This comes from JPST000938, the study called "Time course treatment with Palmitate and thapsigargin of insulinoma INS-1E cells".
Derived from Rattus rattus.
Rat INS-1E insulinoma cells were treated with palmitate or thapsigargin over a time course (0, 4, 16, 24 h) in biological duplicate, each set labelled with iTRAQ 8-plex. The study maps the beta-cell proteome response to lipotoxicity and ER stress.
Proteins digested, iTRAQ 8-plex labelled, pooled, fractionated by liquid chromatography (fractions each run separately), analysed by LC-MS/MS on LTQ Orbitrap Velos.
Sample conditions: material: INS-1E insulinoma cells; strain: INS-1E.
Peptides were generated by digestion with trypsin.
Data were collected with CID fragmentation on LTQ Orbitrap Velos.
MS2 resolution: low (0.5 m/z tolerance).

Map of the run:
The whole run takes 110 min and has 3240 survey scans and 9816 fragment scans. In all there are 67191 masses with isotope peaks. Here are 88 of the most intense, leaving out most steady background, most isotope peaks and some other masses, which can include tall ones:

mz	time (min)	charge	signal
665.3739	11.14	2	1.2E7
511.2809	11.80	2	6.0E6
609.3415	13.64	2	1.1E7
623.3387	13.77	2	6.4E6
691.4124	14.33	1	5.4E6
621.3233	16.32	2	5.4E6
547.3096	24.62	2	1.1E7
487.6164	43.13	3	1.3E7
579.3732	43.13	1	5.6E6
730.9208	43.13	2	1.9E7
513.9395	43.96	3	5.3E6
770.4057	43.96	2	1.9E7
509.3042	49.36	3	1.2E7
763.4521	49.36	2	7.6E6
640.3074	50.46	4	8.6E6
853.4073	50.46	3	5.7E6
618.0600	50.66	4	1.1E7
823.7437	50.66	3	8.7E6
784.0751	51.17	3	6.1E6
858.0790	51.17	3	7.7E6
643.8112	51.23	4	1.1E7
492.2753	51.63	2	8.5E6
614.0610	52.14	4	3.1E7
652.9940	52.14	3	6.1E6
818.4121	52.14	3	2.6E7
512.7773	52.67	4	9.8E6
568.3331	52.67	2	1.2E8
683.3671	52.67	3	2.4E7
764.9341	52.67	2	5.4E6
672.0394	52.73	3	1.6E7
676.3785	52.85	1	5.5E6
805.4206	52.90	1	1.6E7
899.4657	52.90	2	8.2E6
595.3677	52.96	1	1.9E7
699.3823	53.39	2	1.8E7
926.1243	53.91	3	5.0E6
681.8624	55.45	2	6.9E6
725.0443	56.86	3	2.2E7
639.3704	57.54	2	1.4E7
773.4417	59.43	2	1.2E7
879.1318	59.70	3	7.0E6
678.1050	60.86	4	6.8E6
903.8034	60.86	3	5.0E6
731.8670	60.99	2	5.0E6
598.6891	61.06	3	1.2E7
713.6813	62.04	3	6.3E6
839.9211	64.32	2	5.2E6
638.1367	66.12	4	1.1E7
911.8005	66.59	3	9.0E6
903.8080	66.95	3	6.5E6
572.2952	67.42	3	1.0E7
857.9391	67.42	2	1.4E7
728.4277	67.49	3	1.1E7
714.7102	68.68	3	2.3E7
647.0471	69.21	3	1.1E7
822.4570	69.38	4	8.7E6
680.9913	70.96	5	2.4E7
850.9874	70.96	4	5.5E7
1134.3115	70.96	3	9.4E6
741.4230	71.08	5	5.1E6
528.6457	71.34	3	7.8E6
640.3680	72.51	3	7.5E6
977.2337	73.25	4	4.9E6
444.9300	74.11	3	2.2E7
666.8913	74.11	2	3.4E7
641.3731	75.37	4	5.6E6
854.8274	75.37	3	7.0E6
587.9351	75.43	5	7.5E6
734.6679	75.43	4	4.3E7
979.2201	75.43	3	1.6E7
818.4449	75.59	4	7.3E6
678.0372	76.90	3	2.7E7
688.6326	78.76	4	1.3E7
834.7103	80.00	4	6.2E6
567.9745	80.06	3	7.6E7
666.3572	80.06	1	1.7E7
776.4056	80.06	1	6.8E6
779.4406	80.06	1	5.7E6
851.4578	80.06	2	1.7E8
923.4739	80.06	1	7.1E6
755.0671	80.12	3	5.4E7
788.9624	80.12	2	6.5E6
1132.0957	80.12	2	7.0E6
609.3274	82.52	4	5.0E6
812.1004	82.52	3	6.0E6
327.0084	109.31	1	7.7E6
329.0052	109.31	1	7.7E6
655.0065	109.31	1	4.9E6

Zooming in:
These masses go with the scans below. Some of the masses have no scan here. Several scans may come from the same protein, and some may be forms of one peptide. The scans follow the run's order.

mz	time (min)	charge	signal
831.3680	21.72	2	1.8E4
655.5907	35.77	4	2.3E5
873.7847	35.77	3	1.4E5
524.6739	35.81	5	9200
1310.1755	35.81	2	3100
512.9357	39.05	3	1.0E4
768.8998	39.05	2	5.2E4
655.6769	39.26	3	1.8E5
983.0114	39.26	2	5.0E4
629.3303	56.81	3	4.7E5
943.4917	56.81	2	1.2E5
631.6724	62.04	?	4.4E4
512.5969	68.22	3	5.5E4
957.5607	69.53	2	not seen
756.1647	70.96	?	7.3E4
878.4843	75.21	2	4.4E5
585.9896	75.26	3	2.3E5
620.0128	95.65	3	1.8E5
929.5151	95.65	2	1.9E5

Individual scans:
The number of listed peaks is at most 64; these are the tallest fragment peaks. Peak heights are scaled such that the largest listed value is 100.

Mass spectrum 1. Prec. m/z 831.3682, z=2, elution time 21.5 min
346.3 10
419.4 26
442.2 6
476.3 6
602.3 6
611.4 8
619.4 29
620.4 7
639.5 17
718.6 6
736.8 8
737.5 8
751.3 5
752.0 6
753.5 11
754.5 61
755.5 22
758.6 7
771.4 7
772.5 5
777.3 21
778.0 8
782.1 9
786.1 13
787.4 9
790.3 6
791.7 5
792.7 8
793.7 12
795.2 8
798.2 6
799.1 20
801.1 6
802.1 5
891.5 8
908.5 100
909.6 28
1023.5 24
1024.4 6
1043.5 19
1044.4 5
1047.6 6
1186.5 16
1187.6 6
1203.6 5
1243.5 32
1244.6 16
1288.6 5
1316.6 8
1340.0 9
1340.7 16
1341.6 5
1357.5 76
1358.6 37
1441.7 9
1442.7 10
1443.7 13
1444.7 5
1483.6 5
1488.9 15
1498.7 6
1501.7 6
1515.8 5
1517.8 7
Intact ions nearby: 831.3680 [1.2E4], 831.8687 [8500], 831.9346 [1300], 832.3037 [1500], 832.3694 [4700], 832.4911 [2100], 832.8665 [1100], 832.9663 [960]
Fragment matches:
* 346.3 = y4
* 619.4 = y6 +C[+57.0215]L
* 908.5 = y8 +C[+57.0215]E
* 1023.5 = y9 +D
* 1186.5 = y10 +Y
* 1243.5 = y11 +G
* 419.4 = b1 +[+304.2054]-N
* 476.3 = b2 +G
* 639.5 = b3 +Y
* 754.5 = b4 +D
* 1043.5 = b6 +C[+57.0215]E
* 1203.6 = b7 +C[+57.0215]
* 1316.6 = b8 +L
* 602.3 = y6-NH3
* 891.5 = y8-NH3
* 737.5 = b4-NH3
* 611.4 = a3
* 1288.6 = a8
* 620.4 = y6 isotope
* 755.5 = b4 isotope
* 909.6 = y8 isotope
* 1024.4 = y9 isotope
* 1044.4 = b6 isotope
* 1187.6 = y10 isotope
* 1244.6 = y11 isotope
Peptide candidates:
1) [+304.2054]-NGYDC[+57.0215]EC[+57.0215]LGGGR (confident, 99%)
Source protein: 14 kDa phosphohistidine phosphatase (Phpt1, A6JT83, Rattus norvegicus)

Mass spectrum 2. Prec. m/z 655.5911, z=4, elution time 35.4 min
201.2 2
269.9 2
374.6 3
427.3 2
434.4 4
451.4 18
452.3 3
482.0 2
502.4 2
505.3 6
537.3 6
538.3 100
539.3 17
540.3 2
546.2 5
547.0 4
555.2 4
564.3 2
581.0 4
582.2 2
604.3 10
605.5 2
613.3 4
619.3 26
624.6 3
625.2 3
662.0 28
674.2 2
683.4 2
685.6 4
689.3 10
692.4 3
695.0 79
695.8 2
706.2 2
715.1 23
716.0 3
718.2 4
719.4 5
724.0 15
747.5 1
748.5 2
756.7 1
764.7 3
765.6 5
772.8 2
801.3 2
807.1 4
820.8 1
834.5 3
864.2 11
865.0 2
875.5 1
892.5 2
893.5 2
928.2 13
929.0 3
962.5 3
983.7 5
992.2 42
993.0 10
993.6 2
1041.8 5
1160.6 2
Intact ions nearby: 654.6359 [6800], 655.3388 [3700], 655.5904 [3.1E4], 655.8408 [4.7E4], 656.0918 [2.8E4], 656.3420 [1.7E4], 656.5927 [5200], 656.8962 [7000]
Fragment matches:
* 451.4 = y1 +K[+304.2054]
* 538.3 = y2 +S
* 269.9 = y2++
* 765.6 = y4 +QV
* 505.3 = b2 +[+304.2054]-EA
* 604.3 = b3 +V
* 719.4 = b4 +D
* 834.5 = b5 +D
* 962.5 = b6 +Q
* 715.1 = b10++
* 807.1 = b12++ +PS
* 864.2 = b13++ +N
* 928.2 = b14++ +Q
* 992.2 = b15++ +Q
* 1041.8 = b16++ +V
* 452.3 = y1 isotope
* 539.3 = y2 isotope
* 605.5 = b3 isotope
Peptide candidates:
1) [+304.2054]-EAVDDQESLHPSNQQVSK[+304.2054] (confident, 99%)
Source protein: Secretogranin-1 (Chgb, O35314, Rattus norvegicus)

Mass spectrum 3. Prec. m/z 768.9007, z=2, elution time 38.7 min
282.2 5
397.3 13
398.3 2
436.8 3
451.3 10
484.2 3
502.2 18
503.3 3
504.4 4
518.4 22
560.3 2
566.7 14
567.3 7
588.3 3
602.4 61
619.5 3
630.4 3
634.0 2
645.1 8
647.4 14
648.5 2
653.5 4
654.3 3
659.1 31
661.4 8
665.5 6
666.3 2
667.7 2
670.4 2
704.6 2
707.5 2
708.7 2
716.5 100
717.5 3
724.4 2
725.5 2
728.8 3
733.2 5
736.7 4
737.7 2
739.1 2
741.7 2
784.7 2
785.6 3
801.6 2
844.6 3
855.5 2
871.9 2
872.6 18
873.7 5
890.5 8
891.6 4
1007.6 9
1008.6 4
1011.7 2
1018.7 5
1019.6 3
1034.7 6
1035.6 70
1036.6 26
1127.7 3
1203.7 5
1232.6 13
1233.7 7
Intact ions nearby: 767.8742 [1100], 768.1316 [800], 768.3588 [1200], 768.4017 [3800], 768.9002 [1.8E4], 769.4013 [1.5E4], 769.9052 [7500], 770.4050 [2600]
Fragment matches:
* 502.2 = y5
* 665.5 = y6 +Y
* 890.5 = y9 +PGA
* 588.3 = y11++ +RE
* 518.4 = b2 +[+304.2054]-GR
* 647.4 = b3 +E
* 872.6 = b6 +PGA
* 1035.6 = b7 +Y
* 1203.7 = b9 +PA
* 602.4 = b9++
* 659.1 = b10++ +L
* 484.2 = y5-H2O
* 630.4 = b3-NH3
* 855.5 = b6-NH3
* 619.5 = a3
* 844.6 = a6
* 1007.6 = a7
* 716.5 = b11++ or a4
* 503.3 = y5 isotope
* 648.5 = b3 isotope
* 666.3 = y6 isotope
* 873.7 = b6 isotope
* 891.6 = y9 isotope
* 1036.6 = b7 isotope
Peptide candidates:
1) [+304.2054]-GREPGAYPALDS (confident, 99%)
Source protein: Secretogranin-1 (Chgb, O35314, Rattus norvegicus)

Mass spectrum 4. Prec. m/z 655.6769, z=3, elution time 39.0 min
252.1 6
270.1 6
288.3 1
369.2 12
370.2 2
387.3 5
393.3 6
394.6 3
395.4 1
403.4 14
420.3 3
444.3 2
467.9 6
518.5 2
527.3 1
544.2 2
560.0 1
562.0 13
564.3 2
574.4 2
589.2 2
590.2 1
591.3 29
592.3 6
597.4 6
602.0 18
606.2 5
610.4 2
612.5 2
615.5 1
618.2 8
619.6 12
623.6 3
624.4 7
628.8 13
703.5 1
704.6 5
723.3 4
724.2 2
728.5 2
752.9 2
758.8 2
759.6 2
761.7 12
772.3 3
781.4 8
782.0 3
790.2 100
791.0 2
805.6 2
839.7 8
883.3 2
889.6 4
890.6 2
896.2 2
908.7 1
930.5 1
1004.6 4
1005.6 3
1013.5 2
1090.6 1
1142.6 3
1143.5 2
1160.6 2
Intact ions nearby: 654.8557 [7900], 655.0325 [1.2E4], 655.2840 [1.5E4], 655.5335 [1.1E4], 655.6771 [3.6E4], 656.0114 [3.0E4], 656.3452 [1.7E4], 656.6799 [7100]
Fragment matches:
* 805.6 = y4
* 403.4 = y4++
* 467.9 = y5++ +E
* 562.0 = y7++ +ST
* 619.6 = y8++ +D
* 704.6 = y10++ +VA
* 761.7 = y11++ +N
* 790.2 = y12++ +G
* 839.7 = y13++ +V
* 618.2 = y15+++ +SS
* 387.3 = b4
* 896.2 = b15++
* 270.1 = b3-H2O
* 369.2 = b4-H2O
* 1142.6 = b12-H2O
* 781.4 = y12-NH3++ or y12-H2O++
* 370.2 = b4-H2O isotope
* 1143.5 = b12-H2O isotope
Peptide candidates:
1) [+42.0106]-ASSVGNVADSTEPTK[+304.2054]R (confident, 99%)
Source protein: a variant or close relative of UDP-N-acetylglucosamine--peptide N-acetylglucosaminyltransferase 110 kDa subunit (Ogt, P56558, Rattus norvegicus)

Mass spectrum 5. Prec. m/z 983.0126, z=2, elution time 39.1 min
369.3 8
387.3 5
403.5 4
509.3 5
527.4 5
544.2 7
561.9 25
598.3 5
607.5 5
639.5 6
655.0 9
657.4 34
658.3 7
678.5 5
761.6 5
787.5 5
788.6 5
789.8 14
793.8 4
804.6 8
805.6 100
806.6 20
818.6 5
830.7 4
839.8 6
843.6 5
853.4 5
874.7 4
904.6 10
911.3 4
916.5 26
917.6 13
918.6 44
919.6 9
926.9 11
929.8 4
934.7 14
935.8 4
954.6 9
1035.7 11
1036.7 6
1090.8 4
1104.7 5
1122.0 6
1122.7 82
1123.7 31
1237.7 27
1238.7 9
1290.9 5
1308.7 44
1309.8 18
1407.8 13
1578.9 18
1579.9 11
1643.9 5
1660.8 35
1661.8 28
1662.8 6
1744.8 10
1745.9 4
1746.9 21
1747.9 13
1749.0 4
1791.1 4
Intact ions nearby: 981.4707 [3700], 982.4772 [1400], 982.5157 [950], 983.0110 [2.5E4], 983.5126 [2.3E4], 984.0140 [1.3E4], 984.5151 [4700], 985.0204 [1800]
Same neutral mass as scan 4, in a different charge state and at about the same time. The peaks in common include scan 4's b4, y4 and y11++.
Fragment matches:
* 607.5 = y2 +K[+304.2054]R
* 805.6 = y4 +PT
* 934.7 = y5 +E
* 1035.7 = y6 +T
* 1122.7 = y7 +S
* 1237.7 = y8 +D
* 1308.7 = y9 +A
* 655.0 = y9++
* 1407.8 = y10 +V
* 761.6 = y11++ +N
* 1578.9 = y12 +G
* 926.9 = y15++ +SSV
* 387.3 = b4
* 657.4 = b7 +GNV
* 843.6 = b9 +AD
* 1791.1 = b15
* 787.5 = y4-H2O
* 916.5 = y5-H2O
* 1104.7 = y7-H2O
* 1290.9 = y9-H2O
* 830.7 = y13-H2O++
* 369.3 = b4-H2O
* 639.5 = b7-H2O
* 658.3 = b7 isotope
* 806.6 = y4 isotope
* 935.8 = y5 isotope
* 1036.7 = y6 isotope
* 1123.7 = y7 isotope
* 1238.7 = y8 isotope
* 1309.8 = y9 isotope
* 1579.9 = y12 isotope
Peptide candidates:
1) [+42.0106]-ASSVGNVADSTEPTK[+304.2054]R (confident, 99%)
Source protein: a variant or close relative of UDP-N-acetylglucosamine--peptide N-acetylglucosaminyltransferase 110 kDa subunit (Ogt, P56558, Rattus norvegicus)

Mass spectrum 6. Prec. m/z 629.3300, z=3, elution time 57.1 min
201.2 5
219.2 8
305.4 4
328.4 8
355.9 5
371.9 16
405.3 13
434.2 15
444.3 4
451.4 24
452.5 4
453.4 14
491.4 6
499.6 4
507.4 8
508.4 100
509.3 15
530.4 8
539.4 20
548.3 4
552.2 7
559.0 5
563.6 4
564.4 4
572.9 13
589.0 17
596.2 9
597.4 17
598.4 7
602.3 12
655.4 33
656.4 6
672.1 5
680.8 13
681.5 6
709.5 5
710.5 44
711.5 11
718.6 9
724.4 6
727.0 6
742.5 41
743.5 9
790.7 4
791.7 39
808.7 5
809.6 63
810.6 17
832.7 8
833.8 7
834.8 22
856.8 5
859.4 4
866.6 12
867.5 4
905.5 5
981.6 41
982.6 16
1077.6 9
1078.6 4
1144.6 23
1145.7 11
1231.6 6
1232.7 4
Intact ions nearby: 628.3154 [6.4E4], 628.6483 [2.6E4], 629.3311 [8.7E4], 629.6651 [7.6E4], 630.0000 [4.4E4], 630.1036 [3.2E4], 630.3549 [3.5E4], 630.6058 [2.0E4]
Fragment matches:
* 451.4 = y1 +K[+304.2054]
* 508.4 = y2 +G
* 655.4 = y3 +M[+15.9949]
* 328.4 = y3++
* 742.5 = y4 +S
* 371.9 = y4++
* 905.5 = y5 +Y
* 453.4 = y5++
* 1077.6 = y7 +GD
* 539.4 = y7++
* 589.0 = y8++ +V
* 727.0 = y10++ +YL
* 597.4 = b2 +[+304.2054]-EY
* 710.5 = b3 +L
* 809.6 = b4 +V
* 405.3 = b4++
* 866.6 = b5 +G
* 981.6 = b6 +D
* 1144.6 = b7 +Y
* 572.9 = b7++
* 1231.6 = b8 +S
* 718.6 = b10++ +M[+15.9949]G
* 724.4 = y4-H2O
* 444.3 = y5-H2O++
* 530.4 = y7-H2O++
* 680.8 = b9-H2O++
* 709.5 = b10-H2O++
* 452.5 = y1 isotope
* 509.3 = y2 isotope
* 598.4 = b2 isotope
* 656.4 = y3 isotope
* 711.5 = b3 isotope
* 743.5 = y4 isotope
* 810.6 = b4 isotope
* 867.5 = b5 isotope
* 982.6 = b6 isotope
* 1078.6 = y7 isotope
* 1145.7 = b7 isotope
* 1232.7 = b8 isotope
Peptide candidates:
1) [+304.2054]-EYLVGDYSM[+15.9949]GK[+304.2054] (confident, 99%)
Source protein: ARFGEF family member 3 (Arfgef3, A0A8I5ZMK5, Rattus norvegicus)

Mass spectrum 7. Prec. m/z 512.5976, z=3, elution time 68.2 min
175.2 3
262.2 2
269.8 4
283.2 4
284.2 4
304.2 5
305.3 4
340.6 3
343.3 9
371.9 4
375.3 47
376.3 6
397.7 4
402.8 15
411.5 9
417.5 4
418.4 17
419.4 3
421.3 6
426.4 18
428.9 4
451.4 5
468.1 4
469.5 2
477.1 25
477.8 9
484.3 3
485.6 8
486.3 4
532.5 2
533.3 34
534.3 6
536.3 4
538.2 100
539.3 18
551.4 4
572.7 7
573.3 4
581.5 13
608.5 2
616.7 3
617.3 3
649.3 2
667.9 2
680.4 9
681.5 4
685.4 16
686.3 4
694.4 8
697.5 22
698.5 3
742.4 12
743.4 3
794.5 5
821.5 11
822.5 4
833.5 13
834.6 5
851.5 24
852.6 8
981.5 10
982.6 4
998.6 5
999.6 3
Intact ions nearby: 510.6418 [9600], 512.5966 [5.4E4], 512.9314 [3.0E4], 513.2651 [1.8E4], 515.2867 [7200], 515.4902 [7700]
Fragment matches:
* 175.2 = y1 +R
* 304.2 = y2 +E
* 375.3 = y3 +A
* 538.2 = y4 +Y
* 685.4 = y5 +F
* 343.3 = y5++
* 742.4 = y6 +G
* 371.9 = y6++
* 428.9 = y7++ +N
* 418.4 = b1 +[+304.2054]-L
* 533.3 = b2 +D
* 680.4 = b3 +F
* 794.5 = b4 +N
* 851.5 = b5 +G
* 426.4 = b5++
* 998.6 = b6 +F
* 581.5 = b7++ +Y
* 833.5 = b5-H2O
* 981.5 = b6-NH3
* 376.3 = y3 isotope
* 419.4 = b1 isotope
* 534.3 = b2 isotope
* 539.3 = y4 isotope
* 686.3 = y5 isotope
* 743.4 = y6 isotope
* 834.6 = b5-H2O isotope
* 852.6 = b5 isotope
* 982.6 = b6-NH3 isotope
* 999.6 = b6 isotope
Peptide candidates:
1) [+304.2054]-LDFNGFYAER (confident, 99%)
Source protein: Gamma-tubulin complex component (Tubgcp2, A6HXD6, Rattus norvegicus)

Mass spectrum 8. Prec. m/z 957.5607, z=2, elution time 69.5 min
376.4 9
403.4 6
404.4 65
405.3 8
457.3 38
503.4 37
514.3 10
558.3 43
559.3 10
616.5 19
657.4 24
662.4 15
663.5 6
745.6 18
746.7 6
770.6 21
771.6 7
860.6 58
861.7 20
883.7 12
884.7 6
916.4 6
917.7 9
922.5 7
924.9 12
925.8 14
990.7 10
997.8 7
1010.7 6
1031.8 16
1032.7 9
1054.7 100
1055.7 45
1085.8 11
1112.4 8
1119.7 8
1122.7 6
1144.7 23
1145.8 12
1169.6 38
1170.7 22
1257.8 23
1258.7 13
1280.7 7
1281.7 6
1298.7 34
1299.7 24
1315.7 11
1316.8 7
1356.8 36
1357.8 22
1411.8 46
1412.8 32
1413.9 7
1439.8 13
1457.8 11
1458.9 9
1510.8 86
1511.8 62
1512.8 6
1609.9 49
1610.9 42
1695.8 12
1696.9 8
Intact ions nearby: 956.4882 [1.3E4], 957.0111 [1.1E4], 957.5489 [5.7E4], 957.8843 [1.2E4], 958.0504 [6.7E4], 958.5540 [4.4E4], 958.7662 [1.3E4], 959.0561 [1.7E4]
Fragment matches:
* 745.6 = y6
* 1298.7 = y11
* 1411.8 = y12 +L
* 1510.8 = y13 +V
* 404.4 = b1 +[+304.2054]-V
* 616.5 = b3 +VL
* 1169.6 = b8
* 925.8 = b6-H2O
* 376.4 = a1
* 503.4 = b2 or y4
* 405.3 = b1 isotope
* 746.7 = y6 isotope
* 1170.7 = b8 isotope
* 1299.7 = y11 isotope
* 1412.8 = y12 isotope
* 1511.8 = y13 isotope
Peptide candidates:
1) [+304.2054]-VVLVNNILQNAQER (fairly confident, 90%)
Source protein: SNARE-associated protein Snapin (Snapin, P60192, Rattus norvegicus)

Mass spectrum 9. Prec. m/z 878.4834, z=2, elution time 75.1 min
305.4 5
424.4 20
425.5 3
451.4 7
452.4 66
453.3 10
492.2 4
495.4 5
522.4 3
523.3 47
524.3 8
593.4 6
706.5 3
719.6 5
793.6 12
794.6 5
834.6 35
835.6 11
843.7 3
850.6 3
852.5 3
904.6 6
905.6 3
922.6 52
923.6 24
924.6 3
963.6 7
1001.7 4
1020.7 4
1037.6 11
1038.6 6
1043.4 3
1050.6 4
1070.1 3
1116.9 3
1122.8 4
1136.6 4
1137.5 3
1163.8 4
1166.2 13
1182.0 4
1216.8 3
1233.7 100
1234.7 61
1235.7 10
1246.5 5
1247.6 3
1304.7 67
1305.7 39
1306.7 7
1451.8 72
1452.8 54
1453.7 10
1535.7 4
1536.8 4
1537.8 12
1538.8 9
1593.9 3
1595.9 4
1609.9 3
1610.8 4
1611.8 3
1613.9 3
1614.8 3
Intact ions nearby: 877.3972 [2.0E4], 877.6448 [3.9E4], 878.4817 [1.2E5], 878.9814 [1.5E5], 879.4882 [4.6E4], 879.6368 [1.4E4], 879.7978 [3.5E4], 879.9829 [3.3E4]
Fragment matches:
* 593.4 = y5
* 706.5 = y6 +I
* 793.6 = y7 +S
* 922.6 = y8 +E
* 1037.6 = y9 +D
* 1136.6 = y10 +V
* 1233.7 = y11 +P
* 1304.7 = y12 +A
* 452.4 = b1 +[+304.2054]-F
* 523.3 = b2 +A
* 719.6 = b4 +PV
* 834.6 = b5 +D
* 963.6 = b6 +E
* 1050.6 = b7 +S
* 1163.8 = b8 +I
* 904.6 = y8-H2O
* 1020.7 = y9-NH3
* 424.4 = a1
* 495.4 = a2
* 453.3 = b1 isotope
* 524.3 = b2 isotope
* 794.6 = y7 isotope
* 835.6 = b5 isotope
* 923.6 = y8 isotope
* 1038.6 = y9 isotope
* 1137.5 = y10 isotope
* 1234.7 = y11 isotope
* 1305.7 = y12 isotope
Peptide candidates:
1) [+304.2054]-FAPVDESITFIGR (confident, 99%)
Source protein: WASH complex subunit 5 (Washc5, A0A8I6AFP0, Rattus norvegicus)

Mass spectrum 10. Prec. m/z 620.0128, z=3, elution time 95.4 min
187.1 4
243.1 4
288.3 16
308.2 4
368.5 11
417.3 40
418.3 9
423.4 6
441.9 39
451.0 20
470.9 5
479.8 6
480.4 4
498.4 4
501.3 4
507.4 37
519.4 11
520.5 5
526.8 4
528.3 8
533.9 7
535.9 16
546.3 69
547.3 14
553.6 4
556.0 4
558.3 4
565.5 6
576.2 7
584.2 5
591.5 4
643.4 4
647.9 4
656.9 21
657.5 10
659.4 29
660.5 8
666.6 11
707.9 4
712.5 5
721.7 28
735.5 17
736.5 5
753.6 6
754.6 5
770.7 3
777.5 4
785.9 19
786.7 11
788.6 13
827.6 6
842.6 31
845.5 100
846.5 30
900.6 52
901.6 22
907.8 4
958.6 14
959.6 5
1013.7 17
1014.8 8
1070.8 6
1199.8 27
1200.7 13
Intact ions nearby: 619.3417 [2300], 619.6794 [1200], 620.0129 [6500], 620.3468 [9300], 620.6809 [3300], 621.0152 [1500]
Fragment matches:
* 288.3 = y2 +LR
* 417.3 = y3 +E
* 546.3 = y4 +E
* 659.4 = y5 +I
* 788.6 = y6 +E
* 845.5 = y7 +G
* 423.4 = y7++
* 958.6 = y8 +L
* 479.8 = y8++
* 553.6 = y9++ +F
* 519.4 = b2 +[+304.2054]-TL
* 666.6 = b3 +F
* 753.6 = b4 +S
* 900.6 = b5 +F
* 451.0 = b5++
* 1013.7 = b6 +L
* 507.4 = b6++
* 1070.8 = b7 +G
* 535.9 = b7++
* 1199.8 = b8 +E
* 656.9 = b9++ +I
* 721.7 = b10++ +E
* 785.9 = b11++ +E
* 842.6 = b12++ +L
* 528.3 = y4-H2O
* 470.9 = y8-H2O++
* 735.5 = b4-H2O
* 498.4 = b6-H2O++
* 591.5 = b8-H2O++
* 647.9 = b9-H2O++
* 712.5 = b10-H2O++
* 418.3 = y3 isotope
* 547.3 = y4 isotope
* 660.5 = y5 isotope
* 736.5 = b4-H2O isotope
* 846.5 = y7 isotope
* 901.6 = b5 isotope
* 959.6 = y8 isotope
* 1014.8 = b6 isotope
* 1200.7 = b8 isotope
Peptide candidates:
1) [+304.2054]-TLFSFLGEIEELR (confident, 99%)
Source protein: Splicing regulatory glutamine/lysine-rich protein 1 (Srek1, A6I5E3, Rattus norvegicus)

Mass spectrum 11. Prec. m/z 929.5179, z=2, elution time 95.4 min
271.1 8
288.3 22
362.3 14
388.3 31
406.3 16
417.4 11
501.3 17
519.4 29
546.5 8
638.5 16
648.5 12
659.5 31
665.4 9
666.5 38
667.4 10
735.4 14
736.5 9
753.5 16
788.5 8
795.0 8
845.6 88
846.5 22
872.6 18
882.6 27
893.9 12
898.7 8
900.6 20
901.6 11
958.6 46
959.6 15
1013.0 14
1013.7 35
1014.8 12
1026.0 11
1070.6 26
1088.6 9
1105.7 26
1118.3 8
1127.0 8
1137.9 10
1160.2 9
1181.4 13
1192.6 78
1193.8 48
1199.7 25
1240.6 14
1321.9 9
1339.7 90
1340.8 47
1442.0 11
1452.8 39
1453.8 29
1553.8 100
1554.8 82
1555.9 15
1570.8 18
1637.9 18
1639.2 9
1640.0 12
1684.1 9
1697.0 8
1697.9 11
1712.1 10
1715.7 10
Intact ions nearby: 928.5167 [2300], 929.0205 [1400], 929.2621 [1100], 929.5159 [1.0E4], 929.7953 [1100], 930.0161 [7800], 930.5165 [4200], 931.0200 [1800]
Same neutral mass as scan 10, in a different charge state and at about the same time. Recurring here: that scan's b7, b8, y2, y3, y5, y6, y7 and y8.
Fragment matches:
* 288.3 = y2 +LR
* 417.4 = y3 +E
* 659.5 = y5 +IE
* 788.5 = y6 +E
* 845.6 = y7 +G
* 958.6 = y8 +L
* 1105.7 = y9 +F
* 1192.6 = y10 +S
* 1339.7 = y11 +F
* 1452.8 = y12 +L
* 406.3 = b1 +[+304.2054]-T
* 519.4 = b2 +L
* 666.5 = b3 +F
* 753.5 = b4 +S
* 900.6 = b5 +F
* 1013.7 = b6 +L
* 1070.6 = b7 +G
* 1199.7 = b8 +E
* 1442.0 = b10 +IE
* 1570.8 = b11 +E
* 1684.1 = b12 +L
* 271.1 = y2-NH3
* 1088.6 = y9-NH3
* 501.3 = b2-H2O
* 648.5 = b3-H2O
* 735.4 = b4-H2O
* 882.6 = b5-H2O
* 638.5 = a3
* 872.6 = a5
* 667.4 = b3 isotope
* 846.5 = y7 isotope
* 901.6 = b5 isotope
* 959.6 = y8 isotope
* 1014.8 = b6 isotope
* 1193.8 = y10 isotope
* 1340.8 = y11 isotope
* 1453.8 = y12 isotope
Peptide candidates:
1) [+304.2054]-TLFSFLGEIEELR (confident, 99%)
Source protein: Splicing regulatory glutamine/lysine-rich protein 1 (Srek1, A6I5E3, Rattus norvegicus)

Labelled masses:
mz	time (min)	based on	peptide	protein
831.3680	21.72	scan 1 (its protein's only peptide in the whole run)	[+304.2054]-NGYDC[+57.0215]EC[+57.0215]LGGGR	Phpt1 (rests on one peptide)
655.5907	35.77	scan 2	[+304.2054]-EAVDDQESLHPSNQQVSK[+304.2054]	Chgb
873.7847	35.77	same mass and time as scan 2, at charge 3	[+304.2054]-EAVDDQESLHPSNQQVSK[+304.2054]	Chgb
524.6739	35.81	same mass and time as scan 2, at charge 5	[+304.2054]-EAVDDQESLHPSNQQVSK[+304.2054]	Chgb
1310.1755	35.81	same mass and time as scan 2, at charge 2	[+304.2054]-EAVDDQESLHPSNQQVSK[+304.2054]	Chgb
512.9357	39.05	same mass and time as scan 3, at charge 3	[+304.2054]-GREPGAYPALDS	Chgb
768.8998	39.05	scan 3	[+304.2054]-GREPGAYPALDS	Chgb
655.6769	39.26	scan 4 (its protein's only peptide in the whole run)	[+42.0106]-ASSVGNVADSTEPTK[+304.2054]R	a variant or close relative of Ogt (rests on one peptide)
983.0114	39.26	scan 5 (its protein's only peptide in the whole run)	[+42.0106]-ASSVGNVADSTEPTK[+304.2054]R	a variant or close relative of Ogt (rests on one peptide)
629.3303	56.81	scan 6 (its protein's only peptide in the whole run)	[+304.2054]-EYLVGDYSM[+15.9949]GK[+304.2054]	Arfgef3 (rests on one peptide)
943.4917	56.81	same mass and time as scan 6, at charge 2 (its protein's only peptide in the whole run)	[+304.2054]-EYLVGDYSM[+15.9949]GK[+304.2054]	Arfgef3 (rests on one peptide)
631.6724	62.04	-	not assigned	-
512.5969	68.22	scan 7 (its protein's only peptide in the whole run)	[+304.2054]-LDFNGFYAER	Tubgcp2 (rests on one peptide)
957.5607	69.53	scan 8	[+304.2054]-VVLVNNILQNAQER	Snapin
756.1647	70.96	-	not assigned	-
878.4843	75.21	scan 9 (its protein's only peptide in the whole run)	[+304.2054]-FAPVDESITFIGR	Washc5 (rests on one peptide)
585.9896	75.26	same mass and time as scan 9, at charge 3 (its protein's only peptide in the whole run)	[+304.2054]-FAPVDESITFIGR	Washc5 (rests on one peptide)
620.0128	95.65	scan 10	[+304.2054]-TLFSFLGEIEELR	Srek1
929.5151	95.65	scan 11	[+304.2054]-TLFSFLGEIEELR	Srek1

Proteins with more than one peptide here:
- Scans 2 and 3: 2 peptides of Secretogranin-1 (Chgb, O35314, Rattus norvegicus). These scans cover residues 131-148 and 418-429 of its 675 residues.